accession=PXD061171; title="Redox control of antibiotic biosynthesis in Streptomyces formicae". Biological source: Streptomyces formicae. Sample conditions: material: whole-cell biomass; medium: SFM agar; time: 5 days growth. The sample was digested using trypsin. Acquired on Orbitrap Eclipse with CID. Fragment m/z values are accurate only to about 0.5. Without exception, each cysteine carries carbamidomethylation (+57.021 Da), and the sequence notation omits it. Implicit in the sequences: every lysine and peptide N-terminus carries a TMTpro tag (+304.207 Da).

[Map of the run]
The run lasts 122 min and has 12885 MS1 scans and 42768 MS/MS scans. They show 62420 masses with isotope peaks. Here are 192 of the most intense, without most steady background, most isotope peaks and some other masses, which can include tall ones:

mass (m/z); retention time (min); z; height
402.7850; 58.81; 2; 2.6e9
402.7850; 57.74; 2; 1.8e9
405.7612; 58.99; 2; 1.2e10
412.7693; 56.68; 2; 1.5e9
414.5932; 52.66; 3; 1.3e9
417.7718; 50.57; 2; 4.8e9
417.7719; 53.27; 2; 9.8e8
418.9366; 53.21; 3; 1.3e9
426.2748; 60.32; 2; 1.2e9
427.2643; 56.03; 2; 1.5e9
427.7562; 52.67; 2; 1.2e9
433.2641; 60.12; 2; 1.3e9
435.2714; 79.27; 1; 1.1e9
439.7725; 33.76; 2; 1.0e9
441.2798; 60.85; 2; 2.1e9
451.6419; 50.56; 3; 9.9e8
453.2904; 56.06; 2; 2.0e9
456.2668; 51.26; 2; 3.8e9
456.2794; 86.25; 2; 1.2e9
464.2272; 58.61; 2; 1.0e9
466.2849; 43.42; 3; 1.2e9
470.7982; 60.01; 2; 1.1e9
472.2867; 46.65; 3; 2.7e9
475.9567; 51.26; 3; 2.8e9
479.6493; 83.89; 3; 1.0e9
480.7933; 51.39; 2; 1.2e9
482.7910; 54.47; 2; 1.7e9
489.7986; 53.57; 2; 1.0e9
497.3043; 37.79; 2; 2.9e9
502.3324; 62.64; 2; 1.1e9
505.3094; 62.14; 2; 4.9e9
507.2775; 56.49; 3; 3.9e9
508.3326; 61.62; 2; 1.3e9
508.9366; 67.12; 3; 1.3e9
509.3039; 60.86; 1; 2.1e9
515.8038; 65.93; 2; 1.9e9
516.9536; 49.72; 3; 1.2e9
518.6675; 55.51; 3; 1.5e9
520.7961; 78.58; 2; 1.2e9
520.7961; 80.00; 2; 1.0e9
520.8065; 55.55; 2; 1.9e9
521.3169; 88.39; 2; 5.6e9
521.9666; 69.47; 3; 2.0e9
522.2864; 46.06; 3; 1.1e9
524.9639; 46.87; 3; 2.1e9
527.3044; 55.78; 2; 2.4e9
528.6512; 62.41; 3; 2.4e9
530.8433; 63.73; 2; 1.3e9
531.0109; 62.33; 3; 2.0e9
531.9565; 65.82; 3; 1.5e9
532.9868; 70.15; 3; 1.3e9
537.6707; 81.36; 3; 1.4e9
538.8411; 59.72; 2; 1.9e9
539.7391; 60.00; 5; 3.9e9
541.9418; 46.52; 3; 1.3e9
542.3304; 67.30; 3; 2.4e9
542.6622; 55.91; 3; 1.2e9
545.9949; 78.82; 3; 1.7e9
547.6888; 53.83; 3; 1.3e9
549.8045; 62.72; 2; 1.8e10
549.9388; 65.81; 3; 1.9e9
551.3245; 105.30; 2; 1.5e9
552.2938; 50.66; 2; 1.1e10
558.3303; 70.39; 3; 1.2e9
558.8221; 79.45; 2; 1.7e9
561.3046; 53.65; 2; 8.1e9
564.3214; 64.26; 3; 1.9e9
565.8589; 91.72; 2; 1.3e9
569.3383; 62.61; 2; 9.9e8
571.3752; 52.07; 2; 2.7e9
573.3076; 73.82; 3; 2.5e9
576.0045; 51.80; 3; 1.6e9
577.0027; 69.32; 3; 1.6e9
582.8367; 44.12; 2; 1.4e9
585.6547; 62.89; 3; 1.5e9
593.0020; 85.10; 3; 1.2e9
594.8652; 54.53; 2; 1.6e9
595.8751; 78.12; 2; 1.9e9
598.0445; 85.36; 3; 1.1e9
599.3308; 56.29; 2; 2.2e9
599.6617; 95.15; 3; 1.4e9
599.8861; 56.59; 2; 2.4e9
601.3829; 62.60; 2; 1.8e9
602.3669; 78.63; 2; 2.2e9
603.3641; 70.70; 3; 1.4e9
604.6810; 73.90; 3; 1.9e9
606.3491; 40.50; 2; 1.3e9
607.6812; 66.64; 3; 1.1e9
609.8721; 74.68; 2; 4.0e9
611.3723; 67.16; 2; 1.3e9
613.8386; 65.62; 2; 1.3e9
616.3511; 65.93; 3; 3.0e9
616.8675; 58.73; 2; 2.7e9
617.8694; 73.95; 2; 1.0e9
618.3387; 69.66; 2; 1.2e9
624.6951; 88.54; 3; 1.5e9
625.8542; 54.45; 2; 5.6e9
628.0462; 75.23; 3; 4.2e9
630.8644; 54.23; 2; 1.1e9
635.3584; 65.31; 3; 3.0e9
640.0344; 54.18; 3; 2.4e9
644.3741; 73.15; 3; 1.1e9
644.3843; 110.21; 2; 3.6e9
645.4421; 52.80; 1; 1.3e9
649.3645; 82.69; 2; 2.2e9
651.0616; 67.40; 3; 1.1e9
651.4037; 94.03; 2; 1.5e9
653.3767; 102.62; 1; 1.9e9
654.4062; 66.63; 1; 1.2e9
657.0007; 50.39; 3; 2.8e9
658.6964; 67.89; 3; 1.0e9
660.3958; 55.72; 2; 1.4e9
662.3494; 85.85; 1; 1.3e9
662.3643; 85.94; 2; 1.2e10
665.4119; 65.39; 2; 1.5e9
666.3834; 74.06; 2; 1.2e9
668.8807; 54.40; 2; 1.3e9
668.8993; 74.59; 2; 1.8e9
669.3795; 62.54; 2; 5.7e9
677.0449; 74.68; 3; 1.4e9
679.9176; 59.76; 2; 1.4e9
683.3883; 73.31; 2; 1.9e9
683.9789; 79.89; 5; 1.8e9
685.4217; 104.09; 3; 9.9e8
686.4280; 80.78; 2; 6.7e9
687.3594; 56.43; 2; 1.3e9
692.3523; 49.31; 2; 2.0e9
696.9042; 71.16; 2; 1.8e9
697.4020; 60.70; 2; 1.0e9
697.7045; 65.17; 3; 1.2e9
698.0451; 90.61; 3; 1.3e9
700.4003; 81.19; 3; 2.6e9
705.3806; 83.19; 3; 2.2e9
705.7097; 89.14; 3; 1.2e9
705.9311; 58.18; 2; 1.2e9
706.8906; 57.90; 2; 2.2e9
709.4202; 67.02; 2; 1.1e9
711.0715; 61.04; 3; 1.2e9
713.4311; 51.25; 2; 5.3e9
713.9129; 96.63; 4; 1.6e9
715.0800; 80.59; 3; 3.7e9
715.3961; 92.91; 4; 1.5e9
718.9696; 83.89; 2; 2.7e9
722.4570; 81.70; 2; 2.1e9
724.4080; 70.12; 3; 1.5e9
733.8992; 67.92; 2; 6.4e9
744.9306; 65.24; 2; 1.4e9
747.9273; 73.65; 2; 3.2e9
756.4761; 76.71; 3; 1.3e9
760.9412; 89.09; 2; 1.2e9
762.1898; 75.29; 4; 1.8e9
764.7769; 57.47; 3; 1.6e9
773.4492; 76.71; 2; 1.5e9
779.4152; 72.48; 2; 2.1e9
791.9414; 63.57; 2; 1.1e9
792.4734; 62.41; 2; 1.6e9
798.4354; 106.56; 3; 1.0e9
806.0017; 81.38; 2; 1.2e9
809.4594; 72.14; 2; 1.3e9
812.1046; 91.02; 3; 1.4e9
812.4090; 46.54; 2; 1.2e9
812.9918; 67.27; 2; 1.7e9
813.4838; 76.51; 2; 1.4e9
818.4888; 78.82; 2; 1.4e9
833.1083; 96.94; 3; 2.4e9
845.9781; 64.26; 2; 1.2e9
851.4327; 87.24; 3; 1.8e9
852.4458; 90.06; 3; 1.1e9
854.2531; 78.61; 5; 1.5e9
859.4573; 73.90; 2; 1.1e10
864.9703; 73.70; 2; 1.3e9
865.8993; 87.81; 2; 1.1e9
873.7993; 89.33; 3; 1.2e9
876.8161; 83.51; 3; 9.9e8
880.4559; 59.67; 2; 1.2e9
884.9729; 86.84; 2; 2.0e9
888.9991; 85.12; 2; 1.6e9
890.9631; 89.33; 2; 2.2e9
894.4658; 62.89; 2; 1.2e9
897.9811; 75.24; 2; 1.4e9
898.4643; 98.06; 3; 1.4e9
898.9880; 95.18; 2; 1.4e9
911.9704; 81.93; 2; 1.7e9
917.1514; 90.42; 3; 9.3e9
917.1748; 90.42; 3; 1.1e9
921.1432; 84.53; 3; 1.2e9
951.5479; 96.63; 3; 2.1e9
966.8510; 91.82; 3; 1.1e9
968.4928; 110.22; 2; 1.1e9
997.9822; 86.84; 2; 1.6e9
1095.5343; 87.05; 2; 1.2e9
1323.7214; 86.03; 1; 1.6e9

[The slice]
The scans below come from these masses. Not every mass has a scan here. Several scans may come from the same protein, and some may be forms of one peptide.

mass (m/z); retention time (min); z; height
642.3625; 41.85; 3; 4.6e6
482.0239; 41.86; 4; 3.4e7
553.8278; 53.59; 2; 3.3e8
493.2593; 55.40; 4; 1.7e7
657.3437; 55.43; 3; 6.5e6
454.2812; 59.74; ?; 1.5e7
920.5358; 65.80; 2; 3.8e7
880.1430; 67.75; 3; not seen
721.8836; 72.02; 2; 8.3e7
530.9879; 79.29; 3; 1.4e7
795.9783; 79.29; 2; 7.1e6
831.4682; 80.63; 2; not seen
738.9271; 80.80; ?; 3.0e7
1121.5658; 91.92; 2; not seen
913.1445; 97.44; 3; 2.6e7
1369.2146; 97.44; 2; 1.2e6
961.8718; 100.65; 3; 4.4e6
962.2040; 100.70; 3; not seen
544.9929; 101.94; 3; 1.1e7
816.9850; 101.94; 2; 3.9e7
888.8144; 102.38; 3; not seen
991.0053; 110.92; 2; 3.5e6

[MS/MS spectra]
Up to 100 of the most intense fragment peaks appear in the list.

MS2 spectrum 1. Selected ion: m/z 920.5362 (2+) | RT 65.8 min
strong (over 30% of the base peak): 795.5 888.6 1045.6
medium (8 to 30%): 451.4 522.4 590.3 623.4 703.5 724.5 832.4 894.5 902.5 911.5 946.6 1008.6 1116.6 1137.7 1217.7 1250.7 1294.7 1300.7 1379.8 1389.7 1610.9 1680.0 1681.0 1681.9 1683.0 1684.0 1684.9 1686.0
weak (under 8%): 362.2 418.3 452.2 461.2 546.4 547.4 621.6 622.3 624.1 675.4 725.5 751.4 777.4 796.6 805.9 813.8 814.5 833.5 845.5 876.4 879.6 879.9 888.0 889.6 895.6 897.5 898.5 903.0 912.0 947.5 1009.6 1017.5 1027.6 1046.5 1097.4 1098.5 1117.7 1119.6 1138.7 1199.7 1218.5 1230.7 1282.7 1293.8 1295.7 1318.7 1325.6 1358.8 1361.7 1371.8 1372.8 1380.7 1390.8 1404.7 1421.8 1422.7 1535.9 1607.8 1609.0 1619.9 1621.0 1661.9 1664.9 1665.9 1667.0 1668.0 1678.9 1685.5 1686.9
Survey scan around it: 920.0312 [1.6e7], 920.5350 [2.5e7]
Call: GVEIENVATTAK
Probability: 0.99
Could also be: none
Source protein: 3-phosphoshikimate 1-carboxyvinyltransferase (aroA, A0A291QFR3)
Ion assignments: 1045.6 is b7+, 795.5 is y5+, 1116.6 is b8+, 832.4 is b5+, 724.5 is y4+, 451.4 is y1+, 946.6 is b6+, 1137.7 is y8+, 703.5 is b4+, 590.3 is b3+, 1008.6 is y7+, 623.4 is y3+, 1217.7 is b9+, 1389.7 is b11+, 1250.7 is y9+, 522.4 is y2+, 1379.8 is y10+, 894.5 is y6+, 911.5 is precursor-H2O++, 1300.7 is b10-H2O+, 1371.8 is b11-H2O+, 461.2 is b2+, 1318.7 is b10+, 796.6 is y5+ M+1, 1046.5 is b7+ M+1, 362.2 is b1+, 833.5 is b5+ M+1, 1117.7 is b8+ M+1, 1199.7 is b9-H2O+, 1218.5 is b9+ M+1, 1119.6 is y8-H2O+, 675.4 is a4+, 452.2 is y1+ M+1, 814.5 is b5-H2O+, 1380.7 is y10+ M+1, 1390.8 is b11+ M+1, 1027.6 is b7-H2O+, 725.5 is y4+ M+1, 1138.7 is y8+ M+1, 947.5 is b6+ M+1, 895.6 is y6+ M+1, 1009.6 is y7+ M+1

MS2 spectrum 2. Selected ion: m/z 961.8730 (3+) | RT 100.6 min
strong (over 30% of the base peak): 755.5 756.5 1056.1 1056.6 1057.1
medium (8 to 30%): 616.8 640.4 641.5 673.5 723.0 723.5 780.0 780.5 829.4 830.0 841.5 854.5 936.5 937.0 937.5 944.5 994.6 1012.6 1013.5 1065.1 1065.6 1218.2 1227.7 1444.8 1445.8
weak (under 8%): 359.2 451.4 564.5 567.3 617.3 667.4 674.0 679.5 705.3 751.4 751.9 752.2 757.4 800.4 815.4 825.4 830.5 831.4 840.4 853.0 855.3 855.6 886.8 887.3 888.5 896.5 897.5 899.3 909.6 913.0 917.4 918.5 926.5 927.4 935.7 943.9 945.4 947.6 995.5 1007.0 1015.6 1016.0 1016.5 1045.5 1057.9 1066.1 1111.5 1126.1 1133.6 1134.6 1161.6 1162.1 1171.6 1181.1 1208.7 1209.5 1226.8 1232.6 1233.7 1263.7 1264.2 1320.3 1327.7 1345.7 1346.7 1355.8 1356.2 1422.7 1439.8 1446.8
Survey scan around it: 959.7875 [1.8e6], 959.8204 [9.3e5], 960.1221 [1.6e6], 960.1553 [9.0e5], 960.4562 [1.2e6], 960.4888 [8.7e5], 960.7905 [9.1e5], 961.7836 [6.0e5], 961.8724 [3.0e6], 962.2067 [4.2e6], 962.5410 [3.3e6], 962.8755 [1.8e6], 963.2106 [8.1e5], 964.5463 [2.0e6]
Call: LIDATEGEVLVGGVDVGTVDPALLAR
Probability: 0.99
Could also be: none
Source protein: Lipid A export ATP-binding/permease protein MsbA (KY5_2522, A0A291Q6X6)
Ion assignments: 1056.6 is b19-H2O++, 755.5 is y7+, 756.5 is y7+ M+1, 640.4 is y6+, 937.0 is b16++, 723.0 is b11++, 1012.6 is y10+, 673.5 is b10++, 1065.6 is b19++, 1444.8 is b11+, 641.5 is y6+ M+1, 854.5 is y8+, 994.6 is y10-H2O+, 829.4 is b14++, 616.8 is b9++, 780.0 is b13++, 1226.8 is y12+, 1208.7 is y12-H2O+, 1345.7 is b10+, 1232.6 is b9+, 1346.7 is b10+ M+1, 995.5 is y10-H2O+ M+1, 947.6 is b6+, 1133.6 is b8+, 1015.6 is b18++, 1209.5 is y12-H2O+ M+1, 1439.8 is y15+

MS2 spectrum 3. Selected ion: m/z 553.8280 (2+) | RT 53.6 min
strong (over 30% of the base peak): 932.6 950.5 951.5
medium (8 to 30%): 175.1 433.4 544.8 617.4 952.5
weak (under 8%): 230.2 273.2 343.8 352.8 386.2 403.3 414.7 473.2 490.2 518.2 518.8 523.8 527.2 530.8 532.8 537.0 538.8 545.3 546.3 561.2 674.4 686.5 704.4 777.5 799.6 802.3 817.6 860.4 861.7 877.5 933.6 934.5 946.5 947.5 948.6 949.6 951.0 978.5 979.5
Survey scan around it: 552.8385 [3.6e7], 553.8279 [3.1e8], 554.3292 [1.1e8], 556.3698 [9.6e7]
Call: QLASLDR
Probability: 0.99
Could also be: none
Source protein: Oxidoreductase (KY5_6677, A0A291QJS7)
Ion assignments: 932.6 is b6+, 544.8 is precursor-H2O++, 175.1 is y1+, 617.4 is b3+, 433.4 is b1+, 704.4 is b4+, 933.6 is b6+ M+1, 817.6 is b5+, 674.4 is y6+, 273.2 is y2-NH3+, 799.6 is b5-H2O+, 561.2 is y5+, 490.2 is y4+, 403.3 is y3+

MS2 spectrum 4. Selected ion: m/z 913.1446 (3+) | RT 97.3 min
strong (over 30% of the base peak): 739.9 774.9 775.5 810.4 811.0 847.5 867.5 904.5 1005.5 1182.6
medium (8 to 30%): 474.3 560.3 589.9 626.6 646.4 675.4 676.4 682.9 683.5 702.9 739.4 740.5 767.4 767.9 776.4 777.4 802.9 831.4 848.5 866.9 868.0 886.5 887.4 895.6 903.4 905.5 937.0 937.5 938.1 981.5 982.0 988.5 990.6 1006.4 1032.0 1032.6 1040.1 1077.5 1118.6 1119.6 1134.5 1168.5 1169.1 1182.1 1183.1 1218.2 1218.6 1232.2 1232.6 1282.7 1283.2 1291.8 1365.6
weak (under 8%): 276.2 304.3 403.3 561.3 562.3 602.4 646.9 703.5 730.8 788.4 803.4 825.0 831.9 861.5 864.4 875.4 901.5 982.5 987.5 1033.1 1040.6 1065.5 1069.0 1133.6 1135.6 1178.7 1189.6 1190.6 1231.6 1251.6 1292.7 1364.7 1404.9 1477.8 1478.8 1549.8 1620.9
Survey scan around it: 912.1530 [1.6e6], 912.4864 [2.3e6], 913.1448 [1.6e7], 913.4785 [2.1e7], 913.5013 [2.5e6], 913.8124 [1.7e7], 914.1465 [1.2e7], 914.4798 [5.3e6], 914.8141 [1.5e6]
Call: SVADTTNEEIIAAITGATDNAVTR
Probability: 0.90
Could also be: none
Source protein: Various polyols ABC transporter, ATP-binding component (KY5_6184, A0A291QHY3)
Ion assignments: 904.5 is y9+, 810.4 is b13++, 774.9 is b12++, 867.5 is b14++, 1182.6 is b21++, 1005.5 is y10+, 847.5 is y8+, 776.4 is y7+, 905.5 is y9+ M+1, 675.4 is y6+, 1006.4 is y10+ M+1, 886.5 is y9-H2O+, 937.0 is b16-H2O++, 560.3 is y5+, 777.4 is y7+ M+1, 848.5 is y8+ M+1, 981.5 is b17++, 1032.0 is b18++, 988.5 is y10-NH3+, 1282.7 is b23++, 1118.6 is y11+, 676.4 is y6+ M+1, 1478.8 is b11+ M+1, 1251.6 is b9+, 1477.8 is b11+, 1231.6 is b22++, 987.5 is y10-H2O+, 562.3 is b3+, 1364.7 is b10+, 1189.6 is y12+, 276.2 is y2+, 1190.6 is y12+ M+1, 861.5 is b6-H2O+

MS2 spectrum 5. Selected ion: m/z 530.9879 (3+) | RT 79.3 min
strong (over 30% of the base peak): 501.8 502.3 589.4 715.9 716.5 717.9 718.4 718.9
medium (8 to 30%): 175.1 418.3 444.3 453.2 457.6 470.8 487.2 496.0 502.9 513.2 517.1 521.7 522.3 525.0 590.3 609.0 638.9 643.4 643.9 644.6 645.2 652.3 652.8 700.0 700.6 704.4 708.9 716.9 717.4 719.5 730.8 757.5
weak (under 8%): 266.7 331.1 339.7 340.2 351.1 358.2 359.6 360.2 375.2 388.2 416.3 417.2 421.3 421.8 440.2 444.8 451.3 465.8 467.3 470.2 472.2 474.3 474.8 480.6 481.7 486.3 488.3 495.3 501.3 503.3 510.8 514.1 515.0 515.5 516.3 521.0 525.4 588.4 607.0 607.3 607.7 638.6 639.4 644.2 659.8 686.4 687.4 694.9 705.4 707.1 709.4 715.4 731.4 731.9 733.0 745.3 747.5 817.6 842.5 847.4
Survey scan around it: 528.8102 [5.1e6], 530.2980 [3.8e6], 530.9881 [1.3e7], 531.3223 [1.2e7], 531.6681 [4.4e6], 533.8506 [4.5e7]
Call: ARELLDTLSIR
Probability: 0.99
Could also be: none
Source protein: Various polyols ABC transporter, ATP-binding component (KY5_6184, A0A291QHY3)
Ion assignments: 501.8 is b6++, 589.4 is y5+, 652.3 is b9++, 700.0 is b10-H2O++, 643.4 is b3-H2O+ or b9-H2O++, 590.3 is y5+ M+1, 704.4 is y6+, 175.1 is y1+, 757.5 is b4-NH3+, 708.9 is b10++, 444.3 is b5++, 375.2 is y3+, 705.4 is y6+ M+1, 817.6 is y7+

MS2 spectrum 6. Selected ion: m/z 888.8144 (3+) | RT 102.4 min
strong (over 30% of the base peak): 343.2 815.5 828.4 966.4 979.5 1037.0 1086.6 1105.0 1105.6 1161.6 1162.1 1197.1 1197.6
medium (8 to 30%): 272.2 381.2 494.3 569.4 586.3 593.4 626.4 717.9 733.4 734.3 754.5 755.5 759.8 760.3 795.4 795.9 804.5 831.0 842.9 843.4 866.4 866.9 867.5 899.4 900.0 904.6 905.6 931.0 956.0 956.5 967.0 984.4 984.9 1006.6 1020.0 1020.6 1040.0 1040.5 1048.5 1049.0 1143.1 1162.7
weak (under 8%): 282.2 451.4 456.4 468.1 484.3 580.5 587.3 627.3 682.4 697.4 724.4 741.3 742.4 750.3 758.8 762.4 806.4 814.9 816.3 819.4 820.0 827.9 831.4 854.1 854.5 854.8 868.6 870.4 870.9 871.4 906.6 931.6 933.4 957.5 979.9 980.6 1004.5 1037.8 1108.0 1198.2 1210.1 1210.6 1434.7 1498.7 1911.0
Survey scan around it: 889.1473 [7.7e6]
Call: YTLGQTSQEADWLIGAGLLAPR
Probability: 0.90
Could also be: none
Source protein: Neutral metalloproteinase (KY5_2644, A0A291Q7R8)
Ion assignments: 1161.6 is b19++, 1197.1 is b20++, 1105.6 is b18++, 343.2 is y3+, 754.5 is y8+, 956.0 is b14++, 1048.5 is y20++ or b17++, 899.4 is b13++ or y17++, 1020.0 is b16++, 867.5 is y9+ or b5+, 626.4 is y6+, 842.9 is b12++, 984.9 is b15++, 569.4 is y5+ or b2+, 272.2 is y2+, 755.5 is y8+ M+1, 456.4 is y4+, 697.4 is y7+, 1498.7 is b11+, 682.4 is b3+, 627.3 is y6+ M+1, 468.1 is b1+, 1911.0 is b14+

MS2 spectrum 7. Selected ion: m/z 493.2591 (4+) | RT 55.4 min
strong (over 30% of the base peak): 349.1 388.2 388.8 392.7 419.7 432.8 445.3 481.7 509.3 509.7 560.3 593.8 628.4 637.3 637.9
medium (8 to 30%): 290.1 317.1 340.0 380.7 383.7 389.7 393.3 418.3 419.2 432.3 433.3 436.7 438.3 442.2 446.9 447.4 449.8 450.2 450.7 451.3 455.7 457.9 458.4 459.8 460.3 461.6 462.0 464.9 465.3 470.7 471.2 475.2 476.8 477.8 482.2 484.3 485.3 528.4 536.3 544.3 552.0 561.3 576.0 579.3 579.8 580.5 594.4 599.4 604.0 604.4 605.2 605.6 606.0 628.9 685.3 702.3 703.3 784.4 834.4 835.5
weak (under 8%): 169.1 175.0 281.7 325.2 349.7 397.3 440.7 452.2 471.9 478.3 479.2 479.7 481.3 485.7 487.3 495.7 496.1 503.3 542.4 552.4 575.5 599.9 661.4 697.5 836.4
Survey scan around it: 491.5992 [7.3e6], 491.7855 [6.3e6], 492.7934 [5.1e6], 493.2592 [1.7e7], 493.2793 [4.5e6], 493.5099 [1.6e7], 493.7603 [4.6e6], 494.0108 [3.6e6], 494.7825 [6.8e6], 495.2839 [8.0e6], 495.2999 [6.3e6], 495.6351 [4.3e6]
Call: LWRDDPVSHDGAAAR
Probability: 0.99
Could also be: none
Source protein: Oxidoreductase (KY5_6677, A0A291QJS7)
Ion assignments: 560.3 is y6+, 445.3 is y5+, 388.2 is y4+, 637.3 is b8++, 392.7 is y8++, 628.4 is b8-H2O++, 593.8 is b7++, 349.1 is y7++, 784.4 is y8+, 438.3 is b4++, 606.0 is y12++, 544.3 is b6++, 418.3 is b1+, 561.3 is y6+ M+1, 604.4 is b2+, 317.1 is y3+, 442.2 is y9++, 175.0 is y1+, 542.4 is y6-H2O+

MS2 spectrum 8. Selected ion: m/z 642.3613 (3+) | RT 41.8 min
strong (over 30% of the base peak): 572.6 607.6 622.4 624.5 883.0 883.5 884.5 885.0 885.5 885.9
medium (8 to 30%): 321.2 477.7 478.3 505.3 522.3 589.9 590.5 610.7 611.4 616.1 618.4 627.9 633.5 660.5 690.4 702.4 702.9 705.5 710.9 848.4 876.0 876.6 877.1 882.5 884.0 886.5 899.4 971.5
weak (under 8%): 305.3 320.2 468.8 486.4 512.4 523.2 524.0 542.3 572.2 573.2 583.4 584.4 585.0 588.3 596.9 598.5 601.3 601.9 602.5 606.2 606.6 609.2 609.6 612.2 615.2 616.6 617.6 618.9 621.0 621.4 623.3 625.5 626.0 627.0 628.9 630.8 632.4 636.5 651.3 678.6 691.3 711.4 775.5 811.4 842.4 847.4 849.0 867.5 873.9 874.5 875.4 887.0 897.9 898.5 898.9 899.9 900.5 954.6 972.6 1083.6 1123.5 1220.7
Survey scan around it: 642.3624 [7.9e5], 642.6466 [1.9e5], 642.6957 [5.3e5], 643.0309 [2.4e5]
Call: AETVHEKPSYR
Probability: 0.90
Could also be: none
Source protein: Abasic site processing protein (KY5_5340, A0A291QFM3)
Ion assignments: 660.5 is y8++, 610.7 is y7++, 522.3 is y4+, 321.2 is y2-NH3+, 876.0 is b10++, 710.9 is y9++, 971.5 is b6+, 705.5 is b4+, 505.3 is b2+, 606.2 is b3+, 523.2 is y4+ M+1, 954.6 is y5+, 842.4 is b5+, 1083.6 is y6+, 775.5 is y10++, 588.3 is b3-H2O+, 972.6 is b6+ M+1, 542.3 is y6++, 1220.7 is y7+

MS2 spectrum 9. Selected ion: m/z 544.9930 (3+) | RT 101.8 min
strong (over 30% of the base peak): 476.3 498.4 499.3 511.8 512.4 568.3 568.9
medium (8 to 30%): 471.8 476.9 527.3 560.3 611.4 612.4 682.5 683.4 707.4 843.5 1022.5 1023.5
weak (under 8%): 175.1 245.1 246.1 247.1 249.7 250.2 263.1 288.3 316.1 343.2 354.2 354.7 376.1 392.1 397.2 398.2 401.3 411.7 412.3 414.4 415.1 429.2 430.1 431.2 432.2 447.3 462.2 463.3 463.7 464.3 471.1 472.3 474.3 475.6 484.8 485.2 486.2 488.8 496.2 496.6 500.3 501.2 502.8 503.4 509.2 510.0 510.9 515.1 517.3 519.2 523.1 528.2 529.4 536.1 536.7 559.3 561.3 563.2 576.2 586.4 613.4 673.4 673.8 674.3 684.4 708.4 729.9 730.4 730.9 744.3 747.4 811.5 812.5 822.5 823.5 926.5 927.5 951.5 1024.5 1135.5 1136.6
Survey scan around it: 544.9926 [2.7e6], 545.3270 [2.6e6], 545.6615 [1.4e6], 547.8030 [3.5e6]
Call: AALFDEALPLLR
Probability: 0.99
Could also be: none
Source protein: Oxidoreductase (KY5_6677, A0A291QJS7)
Ion assignments: 498.4 is y4+, 511.8 is b7++, 476.3 is b6++, 568.3 is b8++, 611.4 is y5+, 560.3 is b3+, 707.4 is b4+, 682.5 is y6+, 1022.5 is b7+, 708.4 is b4+ M+1, 561.3 is b3+ M+1, 463.7 is y8++, 249.7 is y4++, 447.3 is b2+, 822.5 is b5+, 502.8 is b7-H2O++, 729.9 is b11++, 811.5 is y7+, 823.5 is b5+ M+1, 175.1 is y1+, 951.5 is b6+

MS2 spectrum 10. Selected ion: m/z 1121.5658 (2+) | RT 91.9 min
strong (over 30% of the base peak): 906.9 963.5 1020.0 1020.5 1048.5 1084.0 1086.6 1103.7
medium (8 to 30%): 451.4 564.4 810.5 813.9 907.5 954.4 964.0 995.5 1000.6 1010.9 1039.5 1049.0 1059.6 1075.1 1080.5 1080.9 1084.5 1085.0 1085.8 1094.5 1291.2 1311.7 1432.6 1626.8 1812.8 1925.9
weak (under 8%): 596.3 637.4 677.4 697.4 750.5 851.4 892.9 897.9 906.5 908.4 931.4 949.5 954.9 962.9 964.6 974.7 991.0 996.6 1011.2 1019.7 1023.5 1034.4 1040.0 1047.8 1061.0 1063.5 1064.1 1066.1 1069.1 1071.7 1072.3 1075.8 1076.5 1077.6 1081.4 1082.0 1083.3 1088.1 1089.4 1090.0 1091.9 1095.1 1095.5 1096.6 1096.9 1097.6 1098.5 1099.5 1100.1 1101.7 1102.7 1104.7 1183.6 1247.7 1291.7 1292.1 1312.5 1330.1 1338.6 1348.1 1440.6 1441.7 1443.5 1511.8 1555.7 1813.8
Call: QYTLGQTSQEADWLIGAG
Probability: 0.90
Could also be: none
Source protein: Neutral metalloproteinase (KY5_2644, A0A291Q7R8)
Ion assignments: 810.5 is b4+, 1812.8 is b13+, 1311.7 is b9+, 1432.6 is y14+, 995.5 is b6+, 1626.8 is b12+, 1059.6 is y10+, 1925.9 is b14+, 1183.6 is b8+, 1096.6 is b7+, 1511.8 is b11+, 1247.7 is y12+, 931.4 is y9+, 596.3 is b2+, 697.4 is b3+, 996.6 is b6+ M+1, 1813.8 is b13+ M+1

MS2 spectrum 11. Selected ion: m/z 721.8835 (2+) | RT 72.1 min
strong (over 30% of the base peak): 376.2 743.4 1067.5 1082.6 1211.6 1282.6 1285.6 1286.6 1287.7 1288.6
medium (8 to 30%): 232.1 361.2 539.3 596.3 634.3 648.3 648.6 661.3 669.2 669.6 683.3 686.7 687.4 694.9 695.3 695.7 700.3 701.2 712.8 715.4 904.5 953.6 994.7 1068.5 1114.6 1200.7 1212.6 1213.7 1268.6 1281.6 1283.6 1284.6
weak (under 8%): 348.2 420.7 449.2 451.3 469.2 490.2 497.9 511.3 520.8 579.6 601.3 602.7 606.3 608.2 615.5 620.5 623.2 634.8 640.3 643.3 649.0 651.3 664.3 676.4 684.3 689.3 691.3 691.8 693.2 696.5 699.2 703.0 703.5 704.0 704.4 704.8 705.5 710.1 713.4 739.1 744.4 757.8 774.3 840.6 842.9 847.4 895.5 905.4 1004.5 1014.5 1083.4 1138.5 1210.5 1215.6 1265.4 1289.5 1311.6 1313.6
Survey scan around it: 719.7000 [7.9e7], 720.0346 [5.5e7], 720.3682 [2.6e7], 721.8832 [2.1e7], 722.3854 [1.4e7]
Call: AYGFPLEEGR
Probability: 0.99
Could also be: none
Source protein: Acetyltransferase, GNAT family (KY5_6454, A0A291QIQ7)
Ion assignments: 1211.6 is b8+, 1067.5 is y9+, 743.4 is b4+, 1082.6 is b7+, 376.2 is b1+, 904.5 is y8+, 712.8 is precursor-H2O++, 700.3 is y6+, 539.3 is b2+, 1268.6 is b9+, 596.3 is b3+, 361.2 is y3+, 953.6 is b6+, 232.1 is y2+, 1068.5 is y9+ M+1, 1212.6 is b8+ M+1, 715.4 is a4+, 683.3 is y6-NH3+, 348.2 is a1+, 847.4 is y7+, 511.3 is a2+, 905.4 is y8+ M+1, 1083.4 is b7+ M+1, 744.4 is b4+ M+1, 684.3 is y6-NH3+ M+1, 840.6 is b5+, 490.2 is y4+

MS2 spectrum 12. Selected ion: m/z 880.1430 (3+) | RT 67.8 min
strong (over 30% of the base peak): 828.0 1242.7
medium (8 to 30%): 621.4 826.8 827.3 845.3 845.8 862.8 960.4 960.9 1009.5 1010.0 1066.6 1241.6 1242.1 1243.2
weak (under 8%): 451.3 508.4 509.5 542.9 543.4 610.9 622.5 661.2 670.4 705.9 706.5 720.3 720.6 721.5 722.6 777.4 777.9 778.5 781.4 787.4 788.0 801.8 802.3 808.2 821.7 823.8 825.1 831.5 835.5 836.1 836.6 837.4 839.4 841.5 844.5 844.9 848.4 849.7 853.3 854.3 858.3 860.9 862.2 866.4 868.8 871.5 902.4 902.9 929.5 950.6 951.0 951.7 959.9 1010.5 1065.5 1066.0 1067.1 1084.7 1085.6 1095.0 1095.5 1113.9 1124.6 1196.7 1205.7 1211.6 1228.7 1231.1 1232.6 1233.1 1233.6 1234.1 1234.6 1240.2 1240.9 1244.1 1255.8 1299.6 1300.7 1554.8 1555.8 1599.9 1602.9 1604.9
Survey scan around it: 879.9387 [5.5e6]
Call: SMKEPGTAYDDDVLGK
Probability: 0.99
Could also be: none
Source protein: Neutral metalloproteinase (KY5_2644, A0A291Q7R8)
Ion assignments: 960.4 is b12++, 1010.0 is b13++, 621.4 is y3+, 845.3 is b10++, 508.4 is y2+, 835.5 is y5+, 542.9 is b4++, 451.3 is y1+, 1084.7 is b4+, 1555.8 is b9-H2O+, 622.5 is y3+ M+1, 950.6 is y6+, 1554.8 is y12+, 777.9 is y12++, 1228.7 is y8+, 1085.6 is b4+ M+1, 509.5 is y2+ M+1

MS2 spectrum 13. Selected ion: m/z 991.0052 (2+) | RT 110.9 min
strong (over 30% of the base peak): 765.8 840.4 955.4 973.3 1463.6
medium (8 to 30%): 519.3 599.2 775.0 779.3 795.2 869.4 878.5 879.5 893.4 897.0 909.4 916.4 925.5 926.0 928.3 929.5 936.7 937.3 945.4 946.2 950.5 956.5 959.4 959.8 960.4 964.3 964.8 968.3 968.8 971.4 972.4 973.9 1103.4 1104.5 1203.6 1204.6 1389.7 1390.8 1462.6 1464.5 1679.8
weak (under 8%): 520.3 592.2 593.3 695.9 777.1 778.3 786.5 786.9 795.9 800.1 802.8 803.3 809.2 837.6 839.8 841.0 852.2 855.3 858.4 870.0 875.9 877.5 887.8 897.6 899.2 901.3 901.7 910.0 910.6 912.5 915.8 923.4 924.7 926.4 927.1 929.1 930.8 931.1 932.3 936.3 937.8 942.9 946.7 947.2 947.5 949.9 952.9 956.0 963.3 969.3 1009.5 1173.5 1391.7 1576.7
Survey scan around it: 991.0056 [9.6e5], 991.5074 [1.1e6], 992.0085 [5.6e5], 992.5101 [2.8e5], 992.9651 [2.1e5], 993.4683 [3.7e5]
Call: TLPDFPDLWTGMLGN
Probability: 0.90
Could also be: none
Source protein: 3-phosphoshikimate 1-carboxyvinyltransferase (aroA, A0A291QFR3)
Ion assignments: 519.3 is b2+, 878.5 is b5+, 1203.6 is b8+, 1389.7 is b9+, 1462.6 is y13+, 1103.4 is y10+, 778.3 is y7+, 592.2 is y6+, 520.3 is b2+ M+1

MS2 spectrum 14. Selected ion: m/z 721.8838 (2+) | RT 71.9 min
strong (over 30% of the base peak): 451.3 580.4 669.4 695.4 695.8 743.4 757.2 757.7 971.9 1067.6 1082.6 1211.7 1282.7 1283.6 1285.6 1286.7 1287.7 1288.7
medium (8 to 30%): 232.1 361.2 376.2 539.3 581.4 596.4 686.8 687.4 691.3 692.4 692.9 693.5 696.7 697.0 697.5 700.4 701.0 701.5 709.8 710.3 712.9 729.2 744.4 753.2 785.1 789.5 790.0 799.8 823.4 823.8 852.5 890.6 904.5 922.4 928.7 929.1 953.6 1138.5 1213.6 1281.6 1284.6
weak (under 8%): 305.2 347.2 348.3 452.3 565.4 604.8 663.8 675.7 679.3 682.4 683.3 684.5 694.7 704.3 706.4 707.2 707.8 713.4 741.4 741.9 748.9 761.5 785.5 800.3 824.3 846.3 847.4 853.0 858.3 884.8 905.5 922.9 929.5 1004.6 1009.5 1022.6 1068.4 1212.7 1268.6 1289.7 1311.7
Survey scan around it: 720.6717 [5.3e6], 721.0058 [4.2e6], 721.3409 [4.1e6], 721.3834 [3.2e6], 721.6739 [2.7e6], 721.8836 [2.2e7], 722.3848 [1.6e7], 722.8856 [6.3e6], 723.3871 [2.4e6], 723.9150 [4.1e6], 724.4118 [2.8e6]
Same precursor as scan 11 and at about the same time. The peaks in common include that scan's b8+, b9+, y2+, y3+, y6+, y7+, y8+ and y9+.
Call: AYGFPLEEGR
Probability: 0.99
Could also be: none
Source protein: Acetyltransferase, GNAT family (KY5_6454, A0A291QIQ7)
Ion assignments: 1067.6 is y9+, 743.4 is b4+, 1211.7 is b8+, 1082.6 is b7+, 376.2 is b1+, 904.5 is y8+, 700.4 is y6+, 712.9 is precursor-H2O++, 596.4 is b3+, 361.2 is y3+, 539.3 is b2+, 953.6 is b6+, 232.1 is y2+, 744.4 is b4+ M+1, 847.4 is y7+, 1268.6 is b9+, 905.5 is y8+ M+1, 348.3 is a1+, 1212.7 is b8+ M+1, 1068.4 is y9+ M+1, 682.4 is y6-H2O+

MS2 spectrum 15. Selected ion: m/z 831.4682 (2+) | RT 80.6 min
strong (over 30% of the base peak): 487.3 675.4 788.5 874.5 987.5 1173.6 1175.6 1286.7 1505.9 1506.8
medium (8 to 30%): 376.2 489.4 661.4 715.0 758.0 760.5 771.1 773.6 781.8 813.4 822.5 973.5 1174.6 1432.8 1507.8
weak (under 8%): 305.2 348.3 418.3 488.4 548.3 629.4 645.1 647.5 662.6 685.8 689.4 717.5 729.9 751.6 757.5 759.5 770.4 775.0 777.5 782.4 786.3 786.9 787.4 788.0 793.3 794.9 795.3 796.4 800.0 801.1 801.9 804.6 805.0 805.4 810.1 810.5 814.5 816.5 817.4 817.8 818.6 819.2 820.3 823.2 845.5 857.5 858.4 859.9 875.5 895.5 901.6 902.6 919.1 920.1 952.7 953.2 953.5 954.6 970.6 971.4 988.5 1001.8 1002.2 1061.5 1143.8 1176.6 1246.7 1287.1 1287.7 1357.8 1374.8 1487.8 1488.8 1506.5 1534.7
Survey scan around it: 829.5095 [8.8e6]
Call: ALWLGGASDAQLR
Probability: 0.99
Could also be: none
Source protein: Oxidoreductase (KY5_6677, A0A291QJS7)
Ion assignments: 1175.6 is b9+, 487.3 is y4+, 874.5 is y9+, 1173.6 is y11+, 1286.7 is y12+, 987.5 is y10+, 675.4 is b3+, 788.5 is b4+, 489.4 is b2+, 376.2 is b1+, 822.5 is precursor-H2O++, 760.5 is y7+, 1174.6 is y11+ M+1, 973.5 is b7+, 689.4 is y6+, 817.4 is y8+, 1487.8 is b12+, 1176.6 is b9+ M+1, 1374.8 is b11+, 647.5 is a3+, 1357.8 is b11-NH3+, 1488.8 is b12+ M+1, 845.5 is b5+, 988.5 is y10+ M+1, 902.6 is b6+, 1246.7 is b10+, 857.5 is y9-NH3+, 970.6 is y10-NH3+, 488.4 is y4+ M+1, 770.4 is b4-H2O+, 348.3 is a1+, 875.5 is y9+ M+1, 858.4 is y9-NH3+ M+1

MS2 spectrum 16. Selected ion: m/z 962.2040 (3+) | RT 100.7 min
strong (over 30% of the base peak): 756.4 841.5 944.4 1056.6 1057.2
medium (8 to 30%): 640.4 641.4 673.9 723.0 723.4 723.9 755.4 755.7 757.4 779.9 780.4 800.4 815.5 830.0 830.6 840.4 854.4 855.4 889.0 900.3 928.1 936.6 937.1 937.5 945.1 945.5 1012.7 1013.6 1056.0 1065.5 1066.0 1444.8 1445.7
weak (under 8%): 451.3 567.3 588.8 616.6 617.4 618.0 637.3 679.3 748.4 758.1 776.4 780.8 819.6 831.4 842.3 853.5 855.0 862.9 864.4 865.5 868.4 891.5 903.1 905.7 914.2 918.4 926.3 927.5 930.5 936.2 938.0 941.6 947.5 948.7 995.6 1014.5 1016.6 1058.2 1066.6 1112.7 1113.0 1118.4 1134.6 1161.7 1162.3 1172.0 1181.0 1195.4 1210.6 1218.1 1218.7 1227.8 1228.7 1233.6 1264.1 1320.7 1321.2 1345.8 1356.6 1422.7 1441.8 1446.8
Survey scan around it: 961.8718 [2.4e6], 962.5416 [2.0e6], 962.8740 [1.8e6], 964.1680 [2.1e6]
Call: LIDATEGEVLVGGVDVGTVDPALLAR picked at isotope +1
Probability: 0.90
Could also be: none
Source protein: Lipid A export ATP-binding/permease protein MsbA (KY5_2522, A0A291Q6X6)
Ion assignments: 755.4 is y7+, 640.4 is y6+, 1056.0 is b19-H2O++, 1012.7 is y10+, 937.5 is y9-H2O+, 854.4 is y8+, 780.4 is b13++, 936.6 is b16++, 1445.7 is b11+ M+1, 1444.8 is b11+, 800.4 is b5-H2O+, 1065.5 is b19++, 1345.8 is b10+, 947.5 is b6+

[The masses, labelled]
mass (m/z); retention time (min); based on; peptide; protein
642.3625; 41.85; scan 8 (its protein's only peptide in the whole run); AETVHEKPSYR; Abasic site processing protein (A0A291QFM3) (rests on one peptide)
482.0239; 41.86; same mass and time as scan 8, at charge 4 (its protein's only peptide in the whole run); AETVHEKPSYR; Abasic site processing protein (A0A291QFM3) (rests on one peptide)
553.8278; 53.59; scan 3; QLASLDR; Oxidoreductase (A0A291QJS7)
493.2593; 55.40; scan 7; LWRDDPVSHDGAAAR; Oxidoreductase (A0A291QJS7)
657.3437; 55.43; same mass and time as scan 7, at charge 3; LWRDDPVSHDGAAAR; Oxidoreductase (A0A291QJS7)
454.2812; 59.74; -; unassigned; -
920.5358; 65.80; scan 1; GVEIENVATTAK; aroA
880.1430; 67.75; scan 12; SMKEPGTAYDDDVLGK; Neutral metalloproteinase (A0A291Q7R8)
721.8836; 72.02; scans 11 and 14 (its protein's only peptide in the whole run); AYGFPLEEGR; Acetyltransferase, GNAT family (A0A291QIQ7) (rests on one peptide)
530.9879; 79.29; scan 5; ARELLDTLSIR; Various polyols ABC transporter, ATP-binding component (A0A291QHY3)
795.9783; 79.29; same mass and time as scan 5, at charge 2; ARELLDTLSIR; Various polyols ABC transporter, ATP-binding component (A0A291QHY3)
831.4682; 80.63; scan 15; ALWLGGASDAQLR; Oxidoreductase (A0A291QJS7)
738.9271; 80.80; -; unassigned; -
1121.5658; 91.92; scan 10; QYTLGQTSQEADWLIGAG; Neutral metalloproteinase (A0A291Q7R8)
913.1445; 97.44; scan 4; SVADTTNEEIIAAITGATDNAVTR; Various polyols ABC transporter, ATP-binding component (A0A291QHY3)
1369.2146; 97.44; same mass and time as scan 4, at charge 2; SVADTTNEEIIAAITGATDNAVTR; Various polyols ABC transporter, ATP-binding component (A0A291QHY3)
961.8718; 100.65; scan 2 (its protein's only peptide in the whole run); LIDATEGEVLVGGVDVGTVDPALLAR; Lipid A export ATP-binding/permease protein MsbA (A0A291Q6X6) (rests on one peptide)
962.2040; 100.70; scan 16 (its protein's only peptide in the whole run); LIDATEGEVLVGGVDVGTVDPALLAR picked at isotope +1; Lipid A export ATP-binding/permease protein MsbA (A0A291Q6X6) (rests on one peptide)
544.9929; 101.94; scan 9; AALFDEALPLLR; Oxidoreductase (A0A291QJS7)
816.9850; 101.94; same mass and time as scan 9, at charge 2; AALFDEALPLLR; Oxidoreductase (A0A291QJS7)
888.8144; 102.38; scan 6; YTLGQTSQEADWLIGAGLLAPR; Neutral metalloproteinase (A0A291Q7R8)
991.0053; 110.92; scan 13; TLPDFPDLWTGMLGN; aroA

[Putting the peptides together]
- Scans 1 and 13: 2 peptides of 3-phosphoshikimate 1-carboxyvinyltransferase (aroA, A0A291QFR3). These scans cover residues 415-441 of its 441 residues.
- Scans 3, 7, 9 and 15: 4 peptides of Oxidoreductase (KY5_6677, A0A291QJS7). These scans cover residues 86-92, 123-134, 136-150 and 166-178 of its 315 residues.
- Scans 4 and 5: 2 peptides of Various polyols ABC transporter, ATP-binding component (KY5_6184, A0A291QHY3). These scans cover residues 126-136 and 229-252 of its 266 residues.
- Scans 6, 10 and 12: 3 peptides of Neutral metalloproteinase (KY5_2644, A0A291Q7R8). These scans cover residues 219-241 and 249-264 of its 366 residues.